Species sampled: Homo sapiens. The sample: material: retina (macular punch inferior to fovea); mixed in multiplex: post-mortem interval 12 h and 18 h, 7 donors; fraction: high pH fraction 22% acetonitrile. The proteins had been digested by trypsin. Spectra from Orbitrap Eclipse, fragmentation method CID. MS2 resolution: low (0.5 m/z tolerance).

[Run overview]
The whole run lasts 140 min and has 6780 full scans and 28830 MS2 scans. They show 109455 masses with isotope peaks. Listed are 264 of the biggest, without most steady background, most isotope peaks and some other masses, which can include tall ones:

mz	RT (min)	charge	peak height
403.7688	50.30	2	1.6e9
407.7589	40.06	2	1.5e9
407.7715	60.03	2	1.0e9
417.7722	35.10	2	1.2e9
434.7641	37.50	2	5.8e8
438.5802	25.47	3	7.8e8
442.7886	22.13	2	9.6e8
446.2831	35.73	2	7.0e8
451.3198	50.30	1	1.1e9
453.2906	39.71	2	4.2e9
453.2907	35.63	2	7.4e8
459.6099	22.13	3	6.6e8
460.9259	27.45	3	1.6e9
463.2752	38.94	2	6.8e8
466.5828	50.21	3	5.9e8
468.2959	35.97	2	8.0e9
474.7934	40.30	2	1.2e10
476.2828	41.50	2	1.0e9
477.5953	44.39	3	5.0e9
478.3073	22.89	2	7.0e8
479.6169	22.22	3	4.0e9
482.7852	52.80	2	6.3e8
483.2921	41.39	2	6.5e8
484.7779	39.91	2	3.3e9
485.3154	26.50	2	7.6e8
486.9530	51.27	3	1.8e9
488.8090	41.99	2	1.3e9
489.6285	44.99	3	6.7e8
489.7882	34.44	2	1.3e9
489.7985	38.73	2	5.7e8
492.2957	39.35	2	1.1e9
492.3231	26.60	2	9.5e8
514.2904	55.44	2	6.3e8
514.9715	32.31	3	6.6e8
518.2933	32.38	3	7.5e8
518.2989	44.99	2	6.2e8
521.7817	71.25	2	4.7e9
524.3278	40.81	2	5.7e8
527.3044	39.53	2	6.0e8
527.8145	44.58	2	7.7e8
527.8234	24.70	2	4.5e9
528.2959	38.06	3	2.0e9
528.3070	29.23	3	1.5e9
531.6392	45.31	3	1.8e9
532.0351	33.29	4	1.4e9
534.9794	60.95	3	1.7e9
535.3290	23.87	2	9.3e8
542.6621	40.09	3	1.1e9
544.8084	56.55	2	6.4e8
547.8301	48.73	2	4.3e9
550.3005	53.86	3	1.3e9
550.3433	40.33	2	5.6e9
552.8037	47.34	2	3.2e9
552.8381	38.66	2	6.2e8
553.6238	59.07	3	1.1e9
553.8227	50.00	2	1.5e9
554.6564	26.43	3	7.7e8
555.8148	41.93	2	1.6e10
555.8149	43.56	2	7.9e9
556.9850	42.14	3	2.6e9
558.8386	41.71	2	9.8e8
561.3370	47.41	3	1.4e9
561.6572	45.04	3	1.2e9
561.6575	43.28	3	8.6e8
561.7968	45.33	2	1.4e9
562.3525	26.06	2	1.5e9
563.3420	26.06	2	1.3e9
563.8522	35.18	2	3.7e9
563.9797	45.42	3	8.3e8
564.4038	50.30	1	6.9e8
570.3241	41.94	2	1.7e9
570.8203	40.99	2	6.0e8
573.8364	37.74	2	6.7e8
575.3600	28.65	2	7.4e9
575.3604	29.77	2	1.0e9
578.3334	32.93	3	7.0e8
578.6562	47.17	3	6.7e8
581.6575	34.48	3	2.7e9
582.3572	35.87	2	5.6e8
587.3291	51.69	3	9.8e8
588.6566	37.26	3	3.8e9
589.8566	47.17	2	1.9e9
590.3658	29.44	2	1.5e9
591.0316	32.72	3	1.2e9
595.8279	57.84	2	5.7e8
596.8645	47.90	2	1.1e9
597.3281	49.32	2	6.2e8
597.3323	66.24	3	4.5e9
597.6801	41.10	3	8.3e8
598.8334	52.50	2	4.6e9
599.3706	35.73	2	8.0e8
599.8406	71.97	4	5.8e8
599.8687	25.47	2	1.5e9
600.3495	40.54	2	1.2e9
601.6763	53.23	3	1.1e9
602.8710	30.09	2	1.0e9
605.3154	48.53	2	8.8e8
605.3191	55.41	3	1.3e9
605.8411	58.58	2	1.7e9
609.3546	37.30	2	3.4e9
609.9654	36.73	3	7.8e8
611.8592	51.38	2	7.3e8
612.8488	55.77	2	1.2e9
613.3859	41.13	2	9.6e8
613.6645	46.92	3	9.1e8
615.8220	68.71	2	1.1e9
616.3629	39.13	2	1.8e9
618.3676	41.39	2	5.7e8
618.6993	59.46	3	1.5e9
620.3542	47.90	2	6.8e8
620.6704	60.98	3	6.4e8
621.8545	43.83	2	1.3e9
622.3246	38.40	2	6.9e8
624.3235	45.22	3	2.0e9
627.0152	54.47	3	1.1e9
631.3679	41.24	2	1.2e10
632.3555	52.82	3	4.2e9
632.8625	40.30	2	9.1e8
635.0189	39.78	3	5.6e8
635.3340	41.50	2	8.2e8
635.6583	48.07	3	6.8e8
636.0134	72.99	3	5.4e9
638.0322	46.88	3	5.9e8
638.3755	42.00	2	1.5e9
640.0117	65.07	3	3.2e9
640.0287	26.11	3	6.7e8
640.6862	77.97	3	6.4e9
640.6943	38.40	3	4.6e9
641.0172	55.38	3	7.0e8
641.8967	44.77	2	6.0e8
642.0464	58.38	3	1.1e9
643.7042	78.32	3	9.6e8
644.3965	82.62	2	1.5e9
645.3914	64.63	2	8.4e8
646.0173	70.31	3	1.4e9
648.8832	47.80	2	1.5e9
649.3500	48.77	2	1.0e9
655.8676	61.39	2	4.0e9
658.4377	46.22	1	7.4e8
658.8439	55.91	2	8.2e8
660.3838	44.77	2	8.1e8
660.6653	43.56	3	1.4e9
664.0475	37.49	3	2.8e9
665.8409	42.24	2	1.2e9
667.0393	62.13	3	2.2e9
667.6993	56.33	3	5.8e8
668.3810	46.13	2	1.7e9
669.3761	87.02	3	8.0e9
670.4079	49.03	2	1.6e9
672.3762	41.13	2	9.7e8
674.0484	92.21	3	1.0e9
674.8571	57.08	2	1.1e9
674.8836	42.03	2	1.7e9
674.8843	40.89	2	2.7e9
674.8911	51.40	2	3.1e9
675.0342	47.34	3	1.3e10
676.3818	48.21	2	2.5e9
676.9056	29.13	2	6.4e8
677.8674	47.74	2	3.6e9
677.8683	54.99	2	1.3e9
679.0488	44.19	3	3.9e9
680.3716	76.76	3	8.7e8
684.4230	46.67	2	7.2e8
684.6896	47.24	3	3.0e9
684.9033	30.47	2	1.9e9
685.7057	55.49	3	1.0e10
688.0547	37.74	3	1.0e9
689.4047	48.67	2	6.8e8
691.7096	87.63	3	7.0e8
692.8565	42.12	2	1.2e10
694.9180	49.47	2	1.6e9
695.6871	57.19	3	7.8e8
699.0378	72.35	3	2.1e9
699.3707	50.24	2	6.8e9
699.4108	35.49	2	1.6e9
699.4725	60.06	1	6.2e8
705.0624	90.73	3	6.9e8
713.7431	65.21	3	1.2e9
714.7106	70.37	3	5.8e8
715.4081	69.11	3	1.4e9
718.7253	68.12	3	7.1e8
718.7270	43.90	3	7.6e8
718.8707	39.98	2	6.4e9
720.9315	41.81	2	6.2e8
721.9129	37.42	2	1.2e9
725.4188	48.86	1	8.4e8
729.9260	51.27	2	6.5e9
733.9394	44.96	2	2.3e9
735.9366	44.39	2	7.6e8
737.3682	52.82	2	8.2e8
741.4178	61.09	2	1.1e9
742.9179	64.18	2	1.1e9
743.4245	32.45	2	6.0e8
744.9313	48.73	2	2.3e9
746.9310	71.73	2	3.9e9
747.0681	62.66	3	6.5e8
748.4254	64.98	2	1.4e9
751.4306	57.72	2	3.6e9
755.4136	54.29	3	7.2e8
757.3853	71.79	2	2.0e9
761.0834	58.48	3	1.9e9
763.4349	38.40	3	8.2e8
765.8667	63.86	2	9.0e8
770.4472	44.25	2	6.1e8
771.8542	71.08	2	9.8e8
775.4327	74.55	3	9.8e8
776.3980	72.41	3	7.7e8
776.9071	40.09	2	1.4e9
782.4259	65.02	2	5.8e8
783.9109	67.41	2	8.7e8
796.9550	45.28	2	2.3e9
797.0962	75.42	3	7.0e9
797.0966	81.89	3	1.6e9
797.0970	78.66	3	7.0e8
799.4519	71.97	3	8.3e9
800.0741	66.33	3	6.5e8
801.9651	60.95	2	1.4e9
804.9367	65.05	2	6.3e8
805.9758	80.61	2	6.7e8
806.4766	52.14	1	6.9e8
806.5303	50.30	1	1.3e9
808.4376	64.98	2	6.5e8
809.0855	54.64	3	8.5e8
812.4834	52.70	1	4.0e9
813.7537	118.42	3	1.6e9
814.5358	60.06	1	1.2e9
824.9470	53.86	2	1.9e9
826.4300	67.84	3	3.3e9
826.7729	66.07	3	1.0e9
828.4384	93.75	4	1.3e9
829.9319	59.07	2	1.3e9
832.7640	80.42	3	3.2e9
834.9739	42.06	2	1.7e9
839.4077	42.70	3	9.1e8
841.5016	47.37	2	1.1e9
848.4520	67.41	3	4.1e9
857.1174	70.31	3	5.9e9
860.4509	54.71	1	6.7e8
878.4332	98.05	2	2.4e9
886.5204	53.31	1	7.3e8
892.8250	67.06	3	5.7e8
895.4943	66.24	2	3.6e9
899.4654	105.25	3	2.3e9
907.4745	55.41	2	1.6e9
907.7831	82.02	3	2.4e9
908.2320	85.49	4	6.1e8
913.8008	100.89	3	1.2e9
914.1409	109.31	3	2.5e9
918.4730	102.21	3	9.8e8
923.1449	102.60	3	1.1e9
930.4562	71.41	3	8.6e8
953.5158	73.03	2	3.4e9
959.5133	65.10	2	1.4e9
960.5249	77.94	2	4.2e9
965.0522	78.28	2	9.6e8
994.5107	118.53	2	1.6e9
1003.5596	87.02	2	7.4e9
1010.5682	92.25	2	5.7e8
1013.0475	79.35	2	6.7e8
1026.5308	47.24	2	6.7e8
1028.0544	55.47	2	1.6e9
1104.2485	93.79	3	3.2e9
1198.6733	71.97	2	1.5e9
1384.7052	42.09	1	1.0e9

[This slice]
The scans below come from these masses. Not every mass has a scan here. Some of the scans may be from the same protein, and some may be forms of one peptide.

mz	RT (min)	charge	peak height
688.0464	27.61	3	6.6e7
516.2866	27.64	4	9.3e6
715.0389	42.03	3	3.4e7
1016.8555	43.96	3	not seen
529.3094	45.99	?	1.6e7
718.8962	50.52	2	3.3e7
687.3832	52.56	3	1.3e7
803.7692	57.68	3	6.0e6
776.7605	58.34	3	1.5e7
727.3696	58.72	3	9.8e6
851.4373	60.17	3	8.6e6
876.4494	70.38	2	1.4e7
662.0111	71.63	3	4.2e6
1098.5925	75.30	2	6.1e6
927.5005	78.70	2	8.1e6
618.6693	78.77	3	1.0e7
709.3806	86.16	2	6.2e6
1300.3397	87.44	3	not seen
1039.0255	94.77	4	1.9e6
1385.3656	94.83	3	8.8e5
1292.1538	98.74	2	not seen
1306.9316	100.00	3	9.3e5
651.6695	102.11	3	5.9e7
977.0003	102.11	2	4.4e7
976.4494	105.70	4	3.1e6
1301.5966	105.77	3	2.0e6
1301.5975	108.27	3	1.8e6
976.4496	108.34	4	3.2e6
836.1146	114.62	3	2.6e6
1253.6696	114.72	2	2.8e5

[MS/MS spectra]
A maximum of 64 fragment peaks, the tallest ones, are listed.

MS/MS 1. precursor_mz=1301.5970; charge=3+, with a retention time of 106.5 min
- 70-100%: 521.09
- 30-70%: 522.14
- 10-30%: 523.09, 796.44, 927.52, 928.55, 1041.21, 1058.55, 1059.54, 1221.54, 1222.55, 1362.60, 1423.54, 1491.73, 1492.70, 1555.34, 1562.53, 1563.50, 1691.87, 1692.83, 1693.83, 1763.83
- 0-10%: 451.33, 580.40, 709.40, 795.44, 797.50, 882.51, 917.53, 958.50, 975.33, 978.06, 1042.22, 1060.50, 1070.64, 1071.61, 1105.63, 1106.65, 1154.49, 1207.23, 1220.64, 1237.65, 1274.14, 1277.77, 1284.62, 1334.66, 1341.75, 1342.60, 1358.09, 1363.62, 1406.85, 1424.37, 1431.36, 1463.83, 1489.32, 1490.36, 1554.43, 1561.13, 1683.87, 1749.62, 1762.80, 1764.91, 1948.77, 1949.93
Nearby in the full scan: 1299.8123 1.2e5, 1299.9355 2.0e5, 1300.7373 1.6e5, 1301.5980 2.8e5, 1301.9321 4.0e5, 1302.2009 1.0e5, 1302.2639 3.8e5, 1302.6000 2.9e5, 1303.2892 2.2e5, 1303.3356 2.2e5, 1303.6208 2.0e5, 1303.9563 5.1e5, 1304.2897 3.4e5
Match: (+304.21)-AQQYYFDAAEAEAWM(+15.99)SEQELYMMSEEK(+304.21)
ID confidence: 0.99
Also possible: nothing close
Source protein: Spectrin beta chain, non-erythrocytic 1 (SPTBN1, Q01082)
Annotation: y1 = 451.33, y2 = 580.40, y3 = 709.40, b4 = 795.44, y4 = 796.44, y4 13C = 797.50, y5 = 927.52, y5 13C = 928.55, b5 = 958.50, b14 2+ = 975.33, y13 2+ = 978.06, y6 = 1058.55, y6 13C = 1059.54, b6 = 1105.63, y15 2+ = 1106.65, b7 = 1220.64, y7 = 1221.54, y7 13C = 1222.55, y8 = 1334.66, b20 2+ = 1341.75, y20 2+ = 1342.60, b9 = 1362.60, b9 13C = 1363.62, b21 2+ = 1423.54, b10 = 1491.73, b10 13C = 1492.70, b23 2+ = 1554.43, b12 = 1691.87, b13 = 1762.80, b14 = 1948.77, b14 13C = 1949.93

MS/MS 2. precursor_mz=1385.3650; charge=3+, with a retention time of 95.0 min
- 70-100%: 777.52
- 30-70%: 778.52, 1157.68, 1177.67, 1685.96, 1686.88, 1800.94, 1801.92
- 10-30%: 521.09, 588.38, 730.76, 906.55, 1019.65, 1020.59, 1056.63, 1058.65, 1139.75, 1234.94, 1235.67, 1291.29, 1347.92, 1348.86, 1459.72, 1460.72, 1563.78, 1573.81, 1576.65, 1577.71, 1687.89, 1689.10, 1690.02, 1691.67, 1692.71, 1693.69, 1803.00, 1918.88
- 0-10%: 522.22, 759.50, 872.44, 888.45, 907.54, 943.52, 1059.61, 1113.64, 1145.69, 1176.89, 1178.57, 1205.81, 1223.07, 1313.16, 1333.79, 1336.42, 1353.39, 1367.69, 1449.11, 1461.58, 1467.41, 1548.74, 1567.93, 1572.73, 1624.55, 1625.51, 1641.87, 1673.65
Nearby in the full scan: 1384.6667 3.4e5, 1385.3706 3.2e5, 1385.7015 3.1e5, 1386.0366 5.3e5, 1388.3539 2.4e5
Match: (+304.21)-EPQAAAWSSQVLLDPDGDELSESSMSVLEPGTAK(+304.21) via the M+1 peak
ID confidence: 0.85
Also possible: nothing close
Source protein: C2 domain-containing protein 2 (C2CD2, Q9Y426)
Annotation: y5-H2O = 759.50, y5 = 777.52, y5 13C = 778.52, b6 = 872.44, y6-H2O = 888.45, y6 = 906.55, y6 13C = 907.54, y7 = 1019.65, y7 13C = 1020.59, b7 = 1058.65, b7 13C = 1059.61, b8 = 1145.69, b19 2+ = 1157.68, y9 = 1205.81, y21 2+ = 1234.94, y22 2+ = 1291.29, b22-H2O 2+ = 1313.16, y23 2+ = 1347.92, b11 = 1459.72, b11 13C = 1460.72, y27 2+ = 1548.74, b27 2+ = 1567.93, b12 = 1572.73, b28 2+ = 1624.55, b13 = 1685.96, b13 13C = 1686.88, b29 2+ = 1689.10, b14 = 1800.94, b14 13C = 1801.92

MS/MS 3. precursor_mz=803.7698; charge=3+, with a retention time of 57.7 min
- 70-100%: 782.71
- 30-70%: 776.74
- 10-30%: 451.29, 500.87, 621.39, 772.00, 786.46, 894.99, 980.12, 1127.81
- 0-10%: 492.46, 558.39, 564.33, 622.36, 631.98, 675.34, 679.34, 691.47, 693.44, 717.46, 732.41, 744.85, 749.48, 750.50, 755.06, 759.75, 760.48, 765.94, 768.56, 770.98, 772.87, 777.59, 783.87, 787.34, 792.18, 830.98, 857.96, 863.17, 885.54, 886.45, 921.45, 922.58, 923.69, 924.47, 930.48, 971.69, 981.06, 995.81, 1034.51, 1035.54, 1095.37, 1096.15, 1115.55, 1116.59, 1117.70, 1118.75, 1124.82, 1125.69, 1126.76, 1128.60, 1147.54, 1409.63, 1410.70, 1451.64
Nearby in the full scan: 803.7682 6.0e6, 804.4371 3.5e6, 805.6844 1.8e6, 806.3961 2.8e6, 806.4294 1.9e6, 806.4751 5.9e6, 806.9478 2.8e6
Match: (+304.21)-DVSSVELLM(+15.99)N(+0.98)NHQGIK(+304.21)
ID confidence: 0.85
Also possible: (+304.21)-DVSSVELLM(+15.99)NN(+0.98)HQGIK(+304.21) [0.10]
The doubt is over which residue is modified.
Source protein: Spectrin beta chain, non-erythrocytic 1 (SPTBN1, Q01082)
Annotation (first sequence): y1 = 451.29, y6 2+ = 500.87, y2 = 564.33, y3 = 621.39, y3 13C = 622.36, y8 2+ = 631.98, b4-H2O = 675.34, b4 = 693.44, y4-NH3 = 732.41, y10 2+ = 744.85, y4 = 749.48, y4 13C = 750.50, b12 2+ = 830.98, b13 2+ = 894.99, b6 = 921.45, b15 2+ = 980.12, b7 = 1034.51, b7 13C = 1035.54, y7 = 1115.55, b8 = 1147.54, b10 = 1409.63, b10 13C = 1410.70

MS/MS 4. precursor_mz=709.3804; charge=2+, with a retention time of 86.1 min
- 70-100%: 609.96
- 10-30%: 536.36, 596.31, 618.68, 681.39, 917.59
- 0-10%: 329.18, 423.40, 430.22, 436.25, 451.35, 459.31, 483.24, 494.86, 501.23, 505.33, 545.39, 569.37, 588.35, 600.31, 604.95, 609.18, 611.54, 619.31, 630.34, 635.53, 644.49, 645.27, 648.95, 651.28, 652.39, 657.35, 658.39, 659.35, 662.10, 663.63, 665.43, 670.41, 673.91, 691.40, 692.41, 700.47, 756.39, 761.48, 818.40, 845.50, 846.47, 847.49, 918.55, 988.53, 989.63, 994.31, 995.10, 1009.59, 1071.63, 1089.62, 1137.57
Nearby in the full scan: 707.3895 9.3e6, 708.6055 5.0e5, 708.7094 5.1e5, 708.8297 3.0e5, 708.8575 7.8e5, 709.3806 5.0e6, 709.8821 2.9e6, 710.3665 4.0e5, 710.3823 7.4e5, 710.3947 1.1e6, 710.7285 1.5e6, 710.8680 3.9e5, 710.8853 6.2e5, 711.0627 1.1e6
Match: (+304.21)-EDIVGVATFY
ID confidence: 0.90
Also possible: nothing close
Source protein: Cone cGMP-specific 3',5'-cyclic phosphodiesterase subunit alpha' (PDE6C, P51160)
Annotation: y2 = 329.18, y4 = 501.23, y6 = 657.35, y6 13C = 658.39, precursor-H2O 2+ = 700.47, b4 = 761.48, b6 = 917.59, b6 13C = 918.55, b7 = 988.53, b7 13C = 989.63, b8 = 1089.62

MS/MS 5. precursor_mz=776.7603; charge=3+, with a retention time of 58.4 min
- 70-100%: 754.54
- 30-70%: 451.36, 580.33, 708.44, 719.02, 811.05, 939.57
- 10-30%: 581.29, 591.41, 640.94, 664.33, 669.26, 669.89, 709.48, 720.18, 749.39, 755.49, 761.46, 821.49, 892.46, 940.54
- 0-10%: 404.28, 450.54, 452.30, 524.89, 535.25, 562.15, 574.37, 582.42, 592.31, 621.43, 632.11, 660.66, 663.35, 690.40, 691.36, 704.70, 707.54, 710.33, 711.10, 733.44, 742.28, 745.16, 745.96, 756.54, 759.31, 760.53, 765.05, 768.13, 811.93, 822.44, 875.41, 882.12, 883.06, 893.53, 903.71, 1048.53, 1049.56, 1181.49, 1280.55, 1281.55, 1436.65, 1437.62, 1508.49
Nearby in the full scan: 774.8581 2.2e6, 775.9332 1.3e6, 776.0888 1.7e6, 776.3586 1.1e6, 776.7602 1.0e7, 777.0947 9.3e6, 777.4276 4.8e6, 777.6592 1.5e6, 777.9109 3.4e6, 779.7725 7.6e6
Match: (+304.21)-VYQNENEVGVAIQEK(+304.21)
ID confidence: 0.99
Also possible: nothing close
Source protein: Aldo-keto reductase family 1 member B1 (AKR1B1, P15121)
Annotation: b1 = 404.28, y1 = 451.36, y1 13C = 452.30, y7 2+ = 524.89, y8 2+ = 574.37, y2 = 580.33, y2 13C = 581.29, b7 2+ = 591.41, b8 2+ = 640.94, b9 2+ = 669.26, y3-H2O = 690.40, y3 = 708.44, y3 13C = 709.48, b10 2+ = 719.02, b11 2+ = 754.54, y11 2+ = 760.53, b12 2+ = 811.05, y4 = 821.49, y4 13C = 822.44, y5 = 892.46, y5 13C = 893.53, b14 2+ = 939.57, y7 = 1048.53, y7 13C = 1049.56, b7 = 1181.49, b8 = 1280.55, b8 13C = 1281.55, b10 = 1436.65, b10 13C = 1437.62

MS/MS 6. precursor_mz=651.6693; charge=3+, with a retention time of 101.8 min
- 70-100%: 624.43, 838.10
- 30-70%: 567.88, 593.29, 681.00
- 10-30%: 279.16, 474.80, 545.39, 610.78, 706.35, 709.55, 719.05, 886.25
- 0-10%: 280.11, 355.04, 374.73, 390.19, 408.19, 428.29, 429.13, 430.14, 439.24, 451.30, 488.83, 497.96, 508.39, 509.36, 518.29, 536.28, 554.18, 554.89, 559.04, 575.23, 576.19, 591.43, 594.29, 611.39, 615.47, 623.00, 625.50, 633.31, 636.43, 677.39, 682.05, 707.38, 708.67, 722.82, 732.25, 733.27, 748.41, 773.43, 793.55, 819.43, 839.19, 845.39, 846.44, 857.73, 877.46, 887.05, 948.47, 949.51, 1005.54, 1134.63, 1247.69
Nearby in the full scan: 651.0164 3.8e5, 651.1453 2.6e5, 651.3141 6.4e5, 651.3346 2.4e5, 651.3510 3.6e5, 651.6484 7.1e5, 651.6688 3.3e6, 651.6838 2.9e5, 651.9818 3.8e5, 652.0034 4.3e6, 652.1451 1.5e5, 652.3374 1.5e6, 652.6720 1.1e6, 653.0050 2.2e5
Match: (+304.21)-DASVAEAWLLGQEPY
ID confidence: 0.90
Also possible: nothing close
Source protein: Spectrin beta chain, non-erythrocytic 1 (SPTBN1, Q01082)
Annotation: y2 = 279.16, y3-H2O = 390.19, y3 = 408.19, b7 2+ = 474.80, y4-H2O = 518.29, y4 = 536.28, b8 2+ = 567.88, y5-H2O = 575.23, y5 = 593.29, y5 13C = 594.29, b9 2+ = 624.43, b4 = 677.39, b10 2+ = 681.00, y6 = 706.35, y6 13C = 707.38, b11 2+ = 709.55, b5 = 748.41, b12 2+ = 773.43, y7 = 819.43, b13 2+ = 838.10, b6 = 877.46, b14 2+ = 886.25, b7 = 948.47, b7 13C = 949.51, y8 = 1005.54, b8 = 1134.63, b9 = 1247.69

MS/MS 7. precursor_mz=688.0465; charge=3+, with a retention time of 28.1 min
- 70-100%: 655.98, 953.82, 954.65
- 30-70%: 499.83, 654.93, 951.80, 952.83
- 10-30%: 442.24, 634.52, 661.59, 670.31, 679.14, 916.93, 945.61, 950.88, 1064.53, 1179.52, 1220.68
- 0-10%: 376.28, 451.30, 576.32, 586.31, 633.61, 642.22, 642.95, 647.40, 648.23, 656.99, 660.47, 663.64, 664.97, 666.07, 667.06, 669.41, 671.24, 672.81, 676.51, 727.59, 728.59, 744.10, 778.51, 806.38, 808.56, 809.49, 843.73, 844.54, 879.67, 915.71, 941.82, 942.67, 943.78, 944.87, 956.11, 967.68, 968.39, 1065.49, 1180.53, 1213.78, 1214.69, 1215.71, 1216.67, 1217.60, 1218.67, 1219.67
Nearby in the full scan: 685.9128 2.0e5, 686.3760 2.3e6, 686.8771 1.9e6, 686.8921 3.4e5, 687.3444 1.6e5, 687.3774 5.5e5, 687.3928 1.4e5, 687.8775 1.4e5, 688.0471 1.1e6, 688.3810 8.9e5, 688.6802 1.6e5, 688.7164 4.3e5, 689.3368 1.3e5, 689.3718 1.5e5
Match: (+304.21)-AAEDSGGGDDK(+304.21)K(+304.21)
ID confidence: 0.99
Also possible: nothing close
Source protein: Cone cGMP-specific 3',5'-cyclic phosphodiesterase subunit alpha' (PDE6C, P51160)
Annotation: b1 = 376.28, y2 2+ = 442.24, y1 = 451.30, y3 2+ = 499.83, b3 = 576.32, y7 2+ = 642.95, y9 2+ = 744.10, b5 = 778.51, b11 2+ = 806.38, y10 2+ = 808.56, y11 2+ = 843.73, b9 = 1064.53, b9 13C = 1065.49, b10 = 1179.52, b10 13C = 1180.53

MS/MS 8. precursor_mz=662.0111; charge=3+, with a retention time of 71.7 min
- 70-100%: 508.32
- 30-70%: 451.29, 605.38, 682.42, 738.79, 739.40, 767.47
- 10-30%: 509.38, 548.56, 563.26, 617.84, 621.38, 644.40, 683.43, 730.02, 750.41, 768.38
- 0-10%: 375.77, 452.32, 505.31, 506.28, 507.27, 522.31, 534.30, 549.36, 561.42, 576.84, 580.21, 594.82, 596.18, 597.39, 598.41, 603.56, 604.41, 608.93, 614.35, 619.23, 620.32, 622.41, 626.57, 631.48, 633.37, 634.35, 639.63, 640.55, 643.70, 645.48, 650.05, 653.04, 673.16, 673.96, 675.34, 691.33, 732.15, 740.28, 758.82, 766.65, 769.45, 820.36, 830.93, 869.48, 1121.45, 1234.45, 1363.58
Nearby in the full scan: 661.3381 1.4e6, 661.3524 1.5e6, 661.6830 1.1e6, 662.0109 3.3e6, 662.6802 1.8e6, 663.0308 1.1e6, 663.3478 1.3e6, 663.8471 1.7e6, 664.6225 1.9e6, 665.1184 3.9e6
Match: (+304.21)-NDSFTTC(+47.98)IELGK(+304.21)
ID confidence: 0.80
Also possible: nothing close
Source protein: Spectrin beta chain, non-erythrocytic 1 (SPTBN1, Q01082), if the peptide is right
Annotation: y1 = 451.29, y1 13C = 452.32, y2 = 508.32, y2 13C = 509.38, b2 = 534.30, y8 2+ or b8-H2O 2+ = 608.93, b8 2+ = 617.84, y3 = 621.38, y3 13C = 622.41, b9 2+ or y9 2+ = 682.42, b10-H2O 2+ = 730.02, b10 2+ = 738.79, y4 = 750.41, b11 2+ = 767.47, b5 = 869.48, b7 = 1121.45, b8 = 1234.45, b9 = 1363.58

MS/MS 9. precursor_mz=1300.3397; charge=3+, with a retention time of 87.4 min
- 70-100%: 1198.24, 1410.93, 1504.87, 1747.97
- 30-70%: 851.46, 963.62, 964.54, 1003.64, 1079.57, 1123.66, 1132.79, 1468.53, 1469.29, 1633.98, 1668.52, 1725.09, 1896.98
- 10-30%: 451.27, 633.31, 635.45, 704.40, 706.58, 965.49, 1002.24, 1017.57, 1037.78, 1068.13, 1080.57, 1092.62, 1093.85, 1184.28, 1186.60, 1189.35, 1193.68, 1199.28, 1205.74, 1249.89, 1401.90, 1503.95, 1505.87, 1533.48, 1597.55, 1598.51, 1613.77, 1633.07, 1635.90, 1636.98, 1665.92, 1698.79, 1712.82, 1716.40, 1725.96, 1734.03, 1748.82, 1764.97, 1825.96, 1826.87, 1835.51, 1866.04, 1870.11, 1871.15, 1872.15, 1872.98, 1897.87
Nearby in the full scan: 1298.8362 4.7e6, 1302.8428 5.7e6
Match: (+304.21)-QAEAFLN(+0.98)NQEYVLAHTEMPTTLEGAEAAIK(+304.21)
ID confidence: 0.85
Also possible: (+304.21)-QAEAFLNN(+0.98)QEYVLAHTEMPTTLEGAEAAIK(+304.21) [0.10]
The doubt is over which residue is modified.
Source protein: Spectrin beta chain, non-erythrocytic 1 (SPTBN1, Q01082)
Annotation (first sequence): y1 = 451.27, b3 = 633.31, y3 = 635.45, b4 = 704.40, y4 = 706.58, b5 = 851.46, y7 = 963.62, b6 = 964.54, b6 13C = 965.49, y16 2+ = 1002.24, b15 2+ = 1017.57, y17 2+ = 1037.78, b16 2+ = 1068.13, b7 = 1079.57, b7 13C = 1080.57, y8 = 1092.62, b17-H2O 2+ = 1123.66, b17 2+ or y28 3+ = 1132.79, b8 = 1193.68, b18 2+ = 1198.24, y9 = 1205.74, y23-H2O 2+ = 1401.90, y23 2+ = 1410.93, y24 2+ or b23 2+ = 1468.53, y12 = 1504.87, y12 13C = 1505.87, b26 2+ = 1597.55, b11 = 1613.77, b27 2+ = 1633.07, y27 2+ = 1633.98, y13 = 1635.90, y13 13C = 1636.98, b28 2+ = 1668.52, y28 2+ = 1698.79, b12 = 1712.82, b29 2+ = 1725.09, y29 2+ = 1734.03, y14 = 1764.97, b13 = 1825.96, b13 13C = 1826.87, y15 = 1866.04, b14 = 1896.98, b14 13C = 1897.87

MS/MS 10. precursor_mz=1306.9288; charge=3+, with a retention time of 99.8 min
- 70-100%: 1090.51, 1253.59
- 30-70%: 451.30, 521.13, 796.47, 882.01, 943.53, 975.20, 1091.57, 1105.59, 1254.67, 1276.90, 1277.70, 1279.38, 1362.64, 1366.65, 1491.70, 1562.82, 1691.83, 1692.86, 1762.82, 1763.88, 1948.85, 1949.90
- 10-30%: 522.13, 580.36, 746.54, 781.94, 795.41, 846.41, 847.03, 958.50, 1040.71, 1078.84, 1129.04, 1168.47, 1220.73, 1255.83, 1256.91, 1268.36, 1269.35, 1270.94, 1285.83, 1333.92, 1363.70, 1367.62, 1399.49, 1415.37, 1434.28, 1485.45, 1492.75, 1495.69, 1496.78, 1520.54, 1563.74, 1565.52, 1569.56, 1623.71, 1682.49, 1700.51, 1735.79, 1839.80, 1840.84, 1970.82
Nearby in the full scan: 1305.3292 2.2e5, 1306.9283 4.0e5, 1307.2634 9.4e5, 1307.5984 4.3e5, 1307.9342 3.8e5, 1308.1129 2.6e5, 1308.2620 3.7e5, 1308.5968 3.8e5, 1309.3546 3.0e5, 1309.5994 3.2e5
Against scan 1, this peptide measures about 16.00 Da heavier. The peaks in common include that scan's b10, b12, b13, b14, b14 2+, y1, y2 and y4. Shifted by that mass: that scan's y5 to 943.53.
Match: (+304.21)-AQQYYFDAAEAEAWMSEQELYM(+15.99)M(+15.99)SEEK(+304.21)
ID confidence: 0.99
Also possible: nothing close
Source protein: Spectrin beta chain, non-erythrocytic 1 (SPTBN1, Q01082)
Annotation: y1 = 451.30, y2 = 580.36, b10 2+ = 746.54, b11 2+ = 781.94, b4 = 795.41, y4 = 796.47, b12 2+ = 846.41, b13 2+ = 882.01, y5 = 943.53, b5 = 958.50, b14 2+ = 975.20, b15 2+ = 1040.71, y14 2+ = 1078.84, y6 = 1090.51, y6 13C = 1091.57, b6 = 1105.59, b7 = 1220.73, y7 = 1253.59, y7 13C = 1254.67, b19 2+ = 1276.90, y18 2+ = 1279.38, b20 2+ = 1333.92, b9 = 1362.64, b9 13C = 1363.70, y8 = 1366.65, y8 13C = 1367.62, b21 2+ = 1415.37, b10 = 1491.70, b10 13C = 1492.75, y9 = 1495.69, y9 13C = 1496.78, y23 2+ or b11 = 1562.82, y10 = 1623.71, b12 = 1691.83, b12 13C = 1692.86, y11-NH3 = 1735.79, b13 = 1762.82, b13 13C = 1763.88, y12 = 1839.80, y12 13C = 1840.84, b14 = 1948.85, b14 13C = 1949.90, y13 = 1970.82

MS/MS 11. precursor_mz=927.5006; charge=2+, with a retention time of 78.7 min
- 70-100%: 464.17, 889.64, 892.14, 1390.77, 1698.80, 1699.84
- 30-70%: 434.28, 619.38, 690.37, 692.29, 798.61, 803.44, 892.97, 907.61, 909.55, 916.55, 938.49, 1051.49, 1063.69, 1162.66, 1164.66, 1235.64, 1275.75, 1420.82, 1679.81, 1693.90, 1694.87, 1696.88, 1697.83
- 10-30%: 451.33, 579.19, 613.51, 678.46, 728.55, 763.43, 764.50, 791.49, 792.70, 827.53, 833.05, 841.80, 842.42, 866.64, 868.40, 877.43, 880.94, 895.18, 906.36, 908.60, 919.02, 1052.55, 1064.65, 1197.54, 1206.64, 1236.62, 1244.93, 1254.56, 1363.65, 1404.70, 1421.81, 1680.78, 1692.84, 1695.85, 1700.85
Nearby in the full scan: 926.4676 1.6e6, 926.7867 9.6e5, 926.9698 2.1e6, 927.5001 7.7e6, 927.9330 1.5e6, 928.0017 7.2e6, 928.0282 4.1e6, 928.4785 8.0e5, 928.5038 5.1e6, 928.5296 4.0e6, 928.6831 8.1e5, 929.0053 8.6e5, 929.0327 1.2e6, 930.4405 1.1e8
Match: (+304.21)-EGQAIIFVIDSSDR
ID confidence: 0.99
Also possible: nothing close
Source protein: Isoform 2 of ADP-ribosylation factor-like protein 6 (ARL6, Q9H0F7-2) (or a close relative)
Annotation: b1 = 434.28, y4 = 464.17, y5 = 579.19, b3 = 619.38, b4 = 690.37, y6 = 692.29, y7 = 791.49, b5 = 803.44, b6 = 916.55, y8 = 938.49, y9 = 1051.49, y9 13C = 1052.55, b7 = 1063.69, b7 13C = 1064.65, b8 = 1162.66, y10 = 1164.66, y11 = 1235.64, y11 13C = 1236.62, b9 = 1275.75, y12 = 1363.65, b10 = 1390.77, y13 = 1420.82, y13 13C = 1421.81, b13 = 1679.81, b13 13C = 1680.78

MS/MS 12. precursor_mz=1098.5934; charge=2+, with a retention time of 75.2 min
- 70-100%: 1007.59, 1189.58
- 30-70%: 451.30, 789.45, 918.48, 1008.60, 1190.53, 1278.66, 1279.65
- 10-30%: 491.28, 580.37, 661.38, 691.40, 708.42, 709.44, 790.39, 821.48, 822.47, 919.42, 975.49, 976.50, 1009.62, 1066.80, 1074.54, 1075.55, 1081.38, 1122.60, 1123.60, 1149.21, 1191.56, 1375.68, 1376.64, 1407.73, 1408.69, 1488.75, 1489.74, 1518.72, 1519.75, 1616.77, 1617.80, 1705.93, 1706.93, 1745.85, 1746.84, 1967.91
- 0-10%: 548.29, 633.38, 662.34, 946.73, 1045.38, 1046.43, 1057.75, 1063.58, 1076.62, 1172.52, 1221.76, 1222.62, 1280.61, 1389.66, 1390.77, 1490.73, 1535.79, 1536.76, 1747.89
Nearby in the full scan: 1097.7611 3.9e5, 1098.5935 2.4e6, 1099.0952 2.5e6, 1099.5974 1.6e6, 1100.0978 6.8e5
Match: (+304.21)-GEGLQEGVDWLQEK(+304.21)
ID confidence: 0.99
Also possible: nothing close
Source protein: Isoform 2 of ADP-ribosylation factor-like protein 6 (ARL6, Q9H0F7-2)
Annotation: y1 = 451.30, b2 = 491.28, b3 = 548.29, y2 = 580.37, a4 = 633.38, b4 = 661.38, b4 13C = 662.34, y3-NH3 = 691.40, y3 = 708.42, y3 13C = 709.44, b5 = 789.45, b5 13C = 790.39, y4 = 821.48, y4 13C = 822.47, b6 = 918.48, b6 13C = 919.42, b7 = 975.49, b7 13C = 976.50, y5 = 1007.59, y5 13C = 1008.60, b8 = 1074.54, b8 13C = 1075.55, y6 = 1122.60, y6 13C = 1123.60, b9-NH3 = 1172.52, b9 = 1189.58, b9 13C = 1190.53, y7 = 1221.76, y7 13C = 1222.62, y8 = 1278.66, b10 = 1375.68, b10 13C = 1376.64, y9-H2O = 1389.66, y9-NH3 = 1390.77, y9 = 1407.73, y9 13C = 1408.69, b11 = 1488.75, b11 13C = 1489.74, y10-NH3 = 1518.72, y10-NH3 13C = 1519.75, y10 = 1535.79, y10 13C = 1536.76, b12 = 1616.77, b12 13C = 1617.80, y12 = 1705.93, b13 = 1745.85

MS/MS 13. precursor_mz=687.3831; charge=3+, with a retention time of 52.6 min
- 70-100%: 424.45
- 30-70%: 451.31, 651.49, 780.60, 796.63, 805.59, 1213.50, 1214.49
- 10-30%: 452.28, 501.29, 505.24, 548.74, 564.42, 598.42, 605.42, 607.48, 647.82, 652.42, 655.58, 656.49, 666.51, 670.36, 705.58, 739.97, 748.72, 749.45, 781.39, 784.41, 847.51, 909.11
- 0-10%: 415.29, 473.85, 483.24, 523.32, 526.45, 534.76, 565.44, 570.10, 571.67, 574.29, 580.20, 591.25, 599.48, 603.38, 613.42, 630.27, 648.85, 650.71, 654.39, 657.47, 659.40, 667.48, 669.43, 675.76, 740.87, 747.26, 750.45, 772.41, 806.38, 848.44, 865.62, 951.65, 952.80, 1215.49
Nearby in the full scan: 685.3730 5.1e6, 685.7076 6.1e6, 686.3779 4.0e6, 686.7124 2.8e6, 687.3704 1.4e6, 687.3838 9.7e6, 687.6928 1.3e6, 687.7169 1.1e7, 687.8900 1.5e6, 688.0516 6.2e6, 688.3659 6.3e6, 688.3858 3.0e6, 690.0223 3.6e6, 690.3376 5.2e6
Match: TAASGIPYHSEVPVSLK(+304.21)
ID confidence: 0.99
Also possible: nothing close
Source protein: Spectrin beta chain, non-erythrocytic 1 (SPTBN1, Q01082)
Annotation: y5 2+ = 424.45, y1 = 451.31, y1 13C = 452.28, y6 2+ = 473.85, b6-H2O = 483.24, b6 = 501.29, b11-H2O 2+ = 548.74, y2 = 564.42, y2 13C = 565.44, b12-H2O 2+ or b7 = 598.42, b12 2+ = 607.48, y15 3+ = 630.27, y3 = 651.49, y3 13C = 652.42, b14 2+ = 705.58, b15-H2O 2+ = 739.97, b15 2+ = 748.72, y11 2+ = 780.60, b16-H2O 2+ = 796.63, b16 2+ = 805.59, y5 = 847.51, y5 13C = 848.44, y13 2+ = 865.62, y14 2+ = 909.11, b12 = 1213.50, b12 13C = 1214.49

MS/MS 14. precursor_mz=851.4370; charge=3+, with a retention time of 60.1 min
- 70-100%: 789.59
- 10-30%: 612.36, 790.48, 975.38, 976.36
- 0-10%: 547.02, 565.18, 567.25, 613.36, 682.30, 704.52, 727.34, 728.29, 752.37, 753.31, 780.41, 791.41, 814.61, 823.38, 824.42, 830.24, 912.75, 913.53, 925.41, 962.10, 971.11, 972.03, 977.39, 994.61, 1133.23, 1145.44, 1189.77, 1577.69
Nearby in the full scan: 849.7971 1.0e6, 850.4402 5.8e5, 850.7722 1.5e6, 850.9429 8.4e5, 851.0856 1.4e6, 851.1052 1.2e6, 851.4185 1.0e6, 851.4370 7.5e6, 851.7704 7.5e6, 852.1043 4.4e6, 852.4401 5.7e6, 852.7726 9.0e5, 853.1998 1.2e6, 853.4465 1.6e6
Match: (+304.21)-FATDGEGYK(+304.21)PC(+47.98)DPQVIR
ID confidence: 0.40
Also possible: nothing close
Source protein: Spectrin beta chain, non-erythrocytic 1 (SPTBN1, Q01082), if the peptide is right
Annotation: y5 = 612.36, y5 13C = 613.36, y9 2+ = 704.52, b9-H2O 2+ = 780.41, b9 2+ = 789.59, b6 = 925.41, b12 2+ = 971.11, y8 = 975.38, y8 13C = 976.36, b15 2+ = 1133.23, b8 = 1145.44, b16 2+ = 1189.77, b9 = 1577.69

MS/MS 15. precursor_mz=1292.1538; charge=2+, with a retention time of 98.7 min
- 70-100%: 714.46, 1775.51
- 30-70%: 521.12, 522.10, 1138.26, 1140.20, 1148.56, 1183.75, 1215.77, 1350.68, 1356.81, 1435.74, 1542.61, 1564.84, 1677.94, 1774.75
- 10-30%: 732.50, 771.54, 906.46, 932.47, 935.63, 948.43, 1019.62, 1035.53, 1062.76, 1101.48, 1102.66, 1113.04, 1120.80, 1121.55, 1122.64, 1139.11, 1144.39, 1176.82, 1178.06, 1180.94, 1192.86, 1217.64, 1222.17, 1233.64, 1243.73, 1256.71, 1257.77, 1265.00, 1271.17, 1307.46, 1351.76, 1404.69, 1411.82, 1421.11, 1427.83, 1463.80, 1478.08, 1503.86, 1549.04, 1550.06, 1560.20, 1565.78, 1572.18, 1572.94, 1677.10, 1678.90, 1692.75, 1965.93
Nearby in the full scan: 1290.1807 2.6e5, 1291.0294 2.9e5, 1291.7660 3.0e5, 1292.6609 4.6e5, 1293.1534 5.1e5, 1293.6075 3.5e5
Match: (+304.21)-IAEC(+57.02)LQTISDLETEC(+57.02)LDLR
ID confidence: 0.90
Also possible: nothing close
Source protein: Autophagy-related protein 16-1 (ATG16L1, Q676U5)
Annotation: y12 2+ = 732.50, y7 = 906.46, b6 = 1019.62, y8 = 1035.53, b7-H2O = 1102.66, b7 = 1120.80, y9 = 1148.56, b8-H2O = 1215.77, b8 = 1233.64, y11 = 1350.68, y11 13C = 1351.76, b10 = 1435.74, y12 = 1463.80, b11 = 1549.04, b11 13C = 1550.06, y13 = 1564.84, y13 13C = 1565.78, b12 = 1677.94, b12 13C = 1678.90, y14 = 1692.75, y16 = 1965.93

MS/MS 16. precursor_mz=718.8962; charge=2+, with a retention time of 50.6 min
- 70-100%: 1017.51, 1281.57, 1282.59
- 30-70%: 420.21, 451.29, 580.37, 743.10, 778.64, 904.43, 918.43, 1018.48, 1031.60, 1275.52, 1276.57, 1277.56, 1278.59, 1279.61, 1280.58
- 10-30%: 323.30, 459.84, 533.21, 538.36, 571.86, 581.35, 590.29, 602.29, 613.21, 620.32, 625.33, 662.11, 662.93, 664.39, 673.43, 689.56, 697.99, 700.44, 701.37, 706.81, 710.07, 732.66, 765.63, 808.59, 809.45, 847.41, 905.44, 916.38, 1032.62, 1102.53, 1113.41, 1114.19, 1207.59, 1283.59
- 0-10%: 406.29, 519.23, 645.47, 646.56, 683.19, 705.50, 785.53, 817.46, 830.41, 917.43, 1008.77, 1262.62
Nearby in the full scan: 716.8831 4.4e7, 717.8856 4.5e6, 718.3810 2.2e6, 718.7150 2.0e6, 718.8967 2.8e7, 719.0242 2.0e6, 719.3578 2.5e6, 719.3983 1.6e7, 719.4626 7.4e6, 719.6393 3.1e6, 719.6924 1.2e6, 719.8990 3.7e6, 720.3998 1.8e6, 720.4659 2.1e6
Match: (+304.21)-DISVQAIAC(+57.02)R
ID confidence: 0.99
Also possible: nothing close
Source protein: C2 domain-containing protein 2 (C2CD2, Q9Y426)
Annotation: y3 = 406.29, b1 = 420.21, y4 = 519.23, b2 = 533.21, y5 = 590.29, b3-H2O = 602.29, b3 = 620.32, b4-H2O = 701.37, precursor-H2O 2+ = 710.07, y7 = 817.46, b5-NH3 = 830.41, b5 = 847.41, y8 = 904.43, y8 13C = 905.44, b6 = 918.43, y9 = 1017.51, y9 13C = 1018.48, b7 = 1031.60, b7 13C = 1032.62, b8 = 1102.53, b9 = 1262.62

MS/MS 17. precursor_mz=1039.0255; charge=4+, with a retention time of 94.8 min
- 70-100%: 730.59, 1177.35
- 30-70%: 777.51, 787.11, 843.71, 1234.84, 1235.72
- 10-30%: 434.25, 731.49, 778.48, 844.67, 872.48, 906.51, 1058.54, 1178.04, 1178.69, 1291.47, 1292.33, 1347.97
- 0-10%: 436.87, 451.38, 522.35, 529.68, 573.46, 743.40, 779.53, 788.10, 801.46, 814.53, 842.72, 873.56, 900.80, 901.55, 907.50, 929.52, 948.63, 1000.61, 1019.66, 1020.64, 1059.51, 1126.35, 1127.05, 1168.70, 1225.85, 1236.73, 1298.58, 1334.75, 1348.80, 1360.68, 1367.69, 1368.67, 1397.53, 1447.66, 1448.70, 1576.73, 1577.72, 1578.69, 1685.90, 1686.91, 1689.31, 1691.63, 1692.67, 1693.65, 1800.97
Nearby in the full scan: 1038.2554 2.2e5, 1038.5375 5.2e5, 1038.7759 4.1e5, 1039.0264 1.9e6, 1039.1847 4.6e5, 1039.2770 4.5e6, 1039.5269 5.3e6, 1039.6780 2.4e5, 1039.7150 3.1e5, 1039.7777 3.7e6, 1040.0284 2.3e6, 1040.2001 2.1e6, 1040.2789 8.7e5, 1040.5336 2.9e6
Match: (+304.21)-EPQAAAWSSQVLLDPDGDELSESSMSVLEPGTAK(+304.21)
ID confidence: 0.90
Also possible: nothing close
Source protein: C2 domain-containing protein 2 (C2CD2, Q9Y426)
Annotation: b1 = 434.25, y1 = 451.38, y2 = 522.35, b11 2+ or b4 = 730.59, y5 = 777.51, y5 13C = 778.48, b12 2+ = 787.11, b5 = 801.46, b13 2+ = 843.71, b6 = 872.48, b6 13C = 873.56, y6 = 906.51, y6 13C = 907.50, y7 = 1019.66, y7 13C = 1020.64, b7 = 1058.54, b7 13C = 1059.51, y20 2+ = 1177.35, y21 2+ = 1234.84, y22 2+ = 1291.47, y23 2+ = 1347.97, b10 = 1360.68, b13 = 1685.90, b13 13C = 1686.91, b14 = 1800.97

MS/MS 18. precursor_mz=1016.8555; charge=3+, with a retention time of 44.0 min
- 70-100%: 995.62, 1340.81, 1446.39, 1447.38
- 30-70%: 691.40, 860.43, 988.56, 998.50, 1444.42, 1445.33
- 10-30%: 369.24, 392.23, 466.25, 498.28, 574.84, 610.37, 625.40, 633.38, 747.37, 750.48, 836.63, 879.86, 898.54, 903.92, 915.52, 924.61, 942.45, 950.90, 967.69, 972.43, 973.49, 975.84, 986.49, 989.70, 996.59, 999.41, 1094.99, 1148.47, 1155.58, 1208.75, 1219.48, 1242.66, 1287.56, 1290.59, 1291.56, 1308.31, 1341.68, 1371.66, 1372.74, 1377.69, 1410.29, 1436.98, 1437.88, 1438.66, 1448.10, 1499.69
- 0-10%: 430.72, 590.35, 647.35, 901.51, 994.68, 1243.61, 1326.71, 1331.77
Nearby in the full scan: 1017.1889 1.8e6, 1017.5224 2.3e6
Match: (+304.21)-EAQNLQC(+57.02)AASTAQESC(+57.02)PPK(+304.21)PPR
ID confidence: 0.99
Also possible: nothing close
Source protein: C2 domain-containing protein 2 (C2CD2, Q9Y426)
Annotation: y3 = 369.24, y6 2+ = 498.28, b3 = 633.38, b4 = 747.37, y10 2+ = 750.48, y12 2+ = 836.63, b5 = 860.43, y13 2+ = 879.86, y5 = 898.54, b14 2+ = 903.92, y14 2+ = 915.52, y15 2+ = 950.90, b6 = 988.56, b6 13C = 989.70, y6 = 995.62, y6 13C = 996.59, y17 2+ = 1094.99, b7 = 1148.47, y7 = 1155.58, y19 2+ = 1208.75, b8 = 1219.48, y8 = 1242.66, y8 13C = 1243.61, b9 = 1290.59, b9 13C = 1291.56, y21 2+ = 1308.31, b19-H2O 2+ = 1331.77, b19 2+ = 1340.81, y9 = 1371.66, y9 13C = 1372.74, b10 = 1377.69, b21 2+ = 1437.88, y10 = 1499.69

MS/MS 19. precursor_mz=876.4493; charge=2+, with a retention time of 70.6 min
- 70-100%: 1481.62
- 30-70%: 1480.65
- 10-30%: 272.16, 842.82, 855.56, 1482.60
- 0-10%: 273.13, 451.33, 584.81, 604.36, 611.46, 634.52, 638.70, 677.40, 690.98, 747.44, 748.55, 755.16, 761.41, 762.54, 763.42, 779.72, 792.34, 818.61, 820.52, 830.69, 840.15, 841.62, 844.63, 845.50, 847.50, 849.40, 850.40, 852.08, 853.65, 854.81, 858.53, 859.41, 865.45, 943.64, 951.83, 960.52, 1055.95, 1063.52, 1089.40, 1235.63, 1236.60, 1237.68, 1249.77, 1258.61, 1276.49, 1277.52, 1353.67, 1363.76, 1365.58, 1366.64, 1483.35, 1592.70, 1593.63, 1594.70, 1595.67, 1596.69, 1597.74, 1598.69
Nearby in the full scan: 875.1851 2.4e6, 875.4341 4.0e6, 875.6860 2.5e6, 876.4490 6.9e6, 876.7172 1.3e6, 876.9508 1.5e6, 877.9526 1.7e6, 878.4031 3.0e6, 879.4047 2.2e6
Match: not identified

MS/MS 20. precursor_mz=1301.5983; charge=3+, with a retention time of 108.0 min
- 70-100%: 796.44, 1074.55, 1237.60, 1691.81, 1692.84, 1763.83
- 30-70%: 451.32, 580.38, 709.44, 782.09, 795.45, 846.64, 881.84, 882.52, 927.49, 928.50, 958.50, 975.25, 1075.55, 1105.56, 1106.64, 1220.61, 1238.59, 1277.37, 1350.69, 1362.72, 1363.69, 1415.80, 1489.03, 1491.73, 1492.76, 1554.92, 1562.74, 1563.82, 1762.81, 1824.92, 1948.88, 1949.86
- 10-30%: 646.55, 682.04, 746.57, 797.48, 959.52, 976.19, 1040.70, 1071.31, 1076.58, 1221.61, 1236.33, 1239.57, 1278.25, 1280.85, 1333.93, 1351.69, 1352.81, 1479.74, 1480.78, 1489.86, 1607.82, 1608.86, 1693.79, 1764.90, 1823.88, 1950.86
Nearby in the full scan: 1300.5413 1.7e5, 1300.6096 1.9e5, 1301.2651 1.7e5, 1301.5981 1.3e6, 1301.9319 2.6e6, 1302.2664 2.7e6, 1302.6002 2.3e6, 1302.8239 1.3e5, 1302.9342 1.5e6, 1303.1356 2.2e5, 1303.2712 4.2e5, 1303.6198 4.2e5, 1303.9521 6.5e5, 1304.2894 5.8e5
The same precursor as scan 1, but 2 min later. A modification may sit on another residue here, which would move the fragments between the two sites. Recurring here: scan 1's b13, b14, b14 2+, y1, y2, y3, y4 and y5.
Match: (+304.21)-AQQYYFDAAEAEAWMSEQELYM(+15.99)MSEEK(+304.21)
ID confidence: 0.90
Also possible: (+304.21)-AQQYYFDAAEAEAWMSEQELYMM(+15.99)SEEK(+304.21) [0.10]
The doubt is over which residue is modified.
Source protein: Spectrin beta chain, non-erythrocytic 1 (SPTBN1, Q01082)
Annotation (first sequence): y1 = 451.32, y2 = 580.38, b8 2+ = 646.55, b9 2+ = 682.04, y3 = 709.44, b10 2+ = 746.57, b4 = 795.45, y4 = 796.44, y4 13C = 797.48, b13 2+ = 881.84, y5 = 927.49, y5 13C = 928.50, b5 = 958.50, b5 13C = 959.52, b14 2+ = 975.25, b15 2+ = 1040.70, y14 2+ = 1071.31, y6 = 1074.55, y6 13C = 1075.55, b6 = 1105.56, b7 = 1220.61, b7 13C = 1221.61, y7 = 1237.60, y7 13C = 1238.59, b19 2+ = 1277.37, b20 2+ = 1333.93, y8 = 1350.69, y8 13C = 1351.69, b9 = 1362.72, b9 13C = 1363.69, y9 = 1479.74, b22 2+ = 1489.03, b10 = 1491.73, b10 13C = 1492.76, y23 2+ = 1554.92, b11 = 1562.74, b11 13C = 1563.82, y10 = 1607.82, y10 13C = 1608.86, b12 = 1691.81, b12 13C = 1692.84, b13 = 1762.81, b13 13C = 1763.83, y12 = 1823.88, b14 = 1948.88, b14 13C = 1949.86

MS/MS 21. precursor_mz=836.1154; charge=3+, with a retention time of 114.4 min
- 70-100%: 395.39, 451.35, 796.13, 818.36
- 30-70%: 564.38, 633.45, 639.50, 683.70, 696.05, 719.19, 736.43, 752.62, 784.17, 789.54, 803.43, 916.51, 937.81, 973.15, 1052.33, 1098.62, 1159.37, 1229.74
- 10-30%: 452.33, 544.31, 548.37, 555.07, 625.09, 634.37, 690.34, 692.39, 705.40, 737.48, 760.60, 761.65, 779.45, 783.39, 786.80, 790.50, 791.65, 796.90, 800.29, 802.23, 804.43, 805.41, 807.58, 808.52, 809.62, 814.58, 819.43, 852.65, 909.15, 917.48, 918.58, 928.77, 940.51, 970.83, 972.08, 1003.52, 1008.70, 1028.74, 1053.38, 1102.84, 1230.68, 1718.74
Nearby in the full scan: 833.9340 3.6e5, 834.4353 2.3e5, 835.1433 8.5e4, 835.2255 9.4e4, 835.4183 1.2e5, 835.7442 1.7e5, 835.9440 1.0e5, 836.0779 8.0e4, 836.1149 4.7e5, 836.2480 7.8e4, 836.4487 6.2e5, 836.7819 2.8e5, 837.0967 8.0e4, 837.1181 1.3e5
Match: (+42.01)-M(+15.99)ITSAAGIISLLDEDEPQLK(+304.21)
ID confidence: 0.99
Also possible: nothing close
Source protein: 26S proteasome non-ATPase regulatory subunit 1 (PSMD1, Q99460)
Annotation: y4 2+ = 395.39, y1 = 451.35, y1 13C = 452.33, b5-H2O = 544.31, y2 = 564.38, b6 = 633.45, b6 13C = 634.37, y8 2+ = 639.50, b7 = 690.34, y3 = 692.39, y9 2+ = 696.05, y10 2+ = 752.62, y4 = 789.54, y4 13C = 790.50, y11 2+ = 796.13, b8 = 803.43, b8 13C = 804.43, y12 2+ = 852.65, y13 2+ = 909.15, b9 = 916.51, b9 13C = 917.48, y5 = 918.58, y14-H2O 2+ = 928.77, y14 2+ = 937.81, y15 2+ = 973.15, b10 = 1003.52, y16 2+ = 1008.70, b19 2+ = 1028.74, y17 2+ = 1052.33, b11-H2O = 1098.62, y18 2+ = 1102.84, y19 2+ = 1159.37, b12 = 1229.74, b12 13C = 1230.68

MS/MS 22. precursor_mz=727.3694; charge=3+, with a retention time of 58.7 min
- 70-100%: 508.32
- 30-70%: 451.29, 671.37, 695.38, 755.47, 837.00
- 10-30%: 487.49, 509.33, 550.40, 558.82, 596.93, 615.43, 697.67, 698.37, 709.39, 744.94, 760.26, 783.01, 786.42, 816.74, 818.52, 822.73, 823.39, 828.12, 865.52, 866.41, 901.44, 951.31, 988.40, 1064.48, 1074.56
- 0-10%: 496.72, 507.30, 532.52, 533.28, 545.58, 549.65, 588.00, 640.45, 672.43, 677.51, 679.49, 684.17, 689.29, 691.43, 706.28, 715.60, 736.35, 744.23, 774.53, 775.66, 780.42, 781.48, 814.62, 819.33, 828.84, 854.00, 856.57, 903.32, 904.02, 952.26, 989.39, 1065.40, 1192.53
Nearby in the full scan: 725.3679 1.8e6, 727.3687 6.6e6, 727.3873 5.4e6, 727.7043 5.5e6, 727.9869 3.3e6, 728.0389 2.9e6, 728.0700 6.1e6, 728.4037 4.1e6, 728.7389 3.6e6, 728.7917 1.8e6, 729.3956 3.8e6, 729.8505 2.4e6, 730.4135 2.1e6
Match: WLHGLESQIQSDDYGK(+304.21)
ID confidence: 0.99
Also possible: nothing close
Source protein: Spectrin beta chain, non-erythrocytic 1 (SPTBN1, Q01082)
Annotation: y1 = 451.29, y2 = 508.32, y2 13C = 509.33, y7 2+ = 558.82, b10 2+ = 596.93, y8 2+ = 615.43, b11 2+ = 640.45, y3 = 671.37, y3 13C = 672.43, y9 2+ = 679.49, b6 = 736.35, b13 2+ = 755.47, y4 = 786.42, b7 = 823.39, b14 2+ = 837.00, b15 2+ = 865.52, y5 = 901.44, y6 = 988.40, y6 13C = 989.39, b9 = 1064.48, b9 13C = 1065.40, b10 = 1192.53

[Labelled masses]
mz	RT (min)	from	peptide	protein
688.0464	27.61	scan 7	(+304.21)-AAEDSGGGDDK(+304.21)K(+304.21)	PDE6C
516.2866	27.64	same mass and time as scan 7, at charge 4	(+304.21)-AAEDSGGGDDK(+304.21)K(+304.21)	PDE6C
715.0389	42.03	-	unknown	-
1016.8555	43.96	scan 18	(+304.21)-EAQNLQC(+57.02)AASTAQESC(+57.02)PPK(+304.21)PPR	C2CD2
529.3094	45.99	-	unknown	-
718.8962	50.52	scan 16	(+304.21)-DISVQAIAC(+57.02)R	C2CD2
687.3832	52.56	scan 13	TAASGIPYHSEVPVSLK(+304.21)	SPTBN1
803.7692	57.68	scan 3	(+304.21)-DVSSVELLM(+15.99)N(+0.98)NHQGIK(+304.21) (site uncertain)	SPTBN1
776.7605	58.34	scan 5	(+304.21)-VYQNENEVGVAIQEK(+304.21)	AKR1B1
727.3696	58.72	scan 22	WLHGLESQIQSDDYGK(+304.21)	SPTBN1
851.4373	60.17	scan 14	(+304.21)-FATDGEGYK(+304.21)PC(+47.98)DPQVIR (only a guess)	SPTBN1, if the peptide is right
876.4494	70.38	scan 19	unknown	-
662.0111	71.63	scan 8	(+304.21)-NDSFTTC(+47.98)IELGK(+304.21) (uncertain)	SPTBN1, if the peptide is right
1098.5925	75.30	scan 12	(+304.21)-GEGLQEGVDWLQEK(+304.21)	ARL6
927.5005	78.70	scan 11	(+304.21)-EGQAIIFVIDSSDR	ARL6 (or a close relative)
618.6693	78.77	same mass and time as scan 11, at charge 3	(+304.21)-EGQAIIFVIDSSDR	ARL6 (or a close relative)
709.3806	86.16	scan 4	(+304.21)-EDIVGVATFY	PDE6C
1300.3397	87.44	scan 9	(+304.21)-QAEAFLN(+0.98)NQEYVLAHTEMPTTLEGAEAAIK(+304.21) (site uncertain)	SPTBN1
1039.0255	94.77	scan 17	(+304.21)-EPQAAAWSSQVLLDPDGDELSESSMSVLEPGTAK(+304.21)	C2CD2
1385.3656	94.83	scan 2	(+304.21)-EPQAAAWSSQVLLDPDGDELSESSMSVLEPGTAK(+304.21) via the M+1 peak	C2CD2
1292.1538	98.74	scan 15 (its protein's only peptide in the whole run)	(+304.21)-IAEC(+57.02)LQTISDLETEC(+57.02)LDLR	ATG16L1 (rests on one peptide)
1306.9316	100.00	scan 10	(+304.21)-AQQYYFDAAEAEAWMSEQELYM(+15.99)M(+15.99)SEEK(+304.21)	SPTBN1
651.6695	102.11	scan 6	(+304.21)-DASVAEAWLLGQEPY	SPTBN1
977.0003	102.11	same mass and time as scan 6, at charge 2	(+304.21)-DASVAEAWLLGQEPY	SPTBN1
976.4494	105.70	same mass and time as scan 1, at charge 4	(+304.21)-AQQYYFDAAEAEAWM(+15.99)SEQELYMMSEEK(+304.21)	SPTBN1
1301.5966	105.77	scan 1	(+304.21)-AQQYYFDAAEAEAWM(+15.99)SEQELYMMSEEK(+304.21)	SPTBN1
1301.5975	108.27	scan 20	(+304.21)-AQQYYFDAAEAEAWMSEQELYM(+15.99)MSEEK(+304.21) (site uncertain)	SPTBN1
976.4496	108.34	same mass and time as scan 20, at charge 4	(+304.21)-AQQYYFDAAEAEAWMSEQELYM(+15.99)MSEEK(+304.21) (site uncertain)	SPTBN1
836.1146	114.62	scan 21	(+42.01)-M(+15.99)ITSAAGIISLLDEDEPQLK(+304.21)	PSMD1
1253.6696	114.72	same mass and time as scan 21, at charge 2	(+42.01)-M(+15.99)ITSAAGIISLLDEDEPQLK(+304.21)	PSMD1

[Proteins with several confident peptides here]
- Scans 1, 3, 6, 9, 10, 13, 20 and 22: 6 peptides of Spectrin beta chain, non-erythrocytic 1 (SPTBN1, Q01082). These scans cover residues 1180-1209, 1395-1410, 1594-1620, 1942-1957, 2025-2039 and 2242-2258 of its 2364 residues. Scans 8 and 14 may belong here too.
- Scans 2, 16, 17 and 18: 3 peptides of C2 domain-containing protein 2 (C2CD2, Q9Y426). These scans cover residues 238-259, 455-464 and 587-620 of its 696 residues.
- Scans 4 and 7: 2 peptides of Cone cGMP-specific 3',5'-cyclic phosphodiesterase subunit alpha' (PDE6C, P51160). These scans cover residues 397-406 and 840-851 of its 858 residues.
- Scans 11 and 12: 2 peptides of Isoform 2 of ADP-ribosylation factor-like protein 6 (ARL6, Q9H0F7-2). These scans cover residues 86-99 and 167-180 of its 193 residues. 1 of the peptides could also come from a close relative.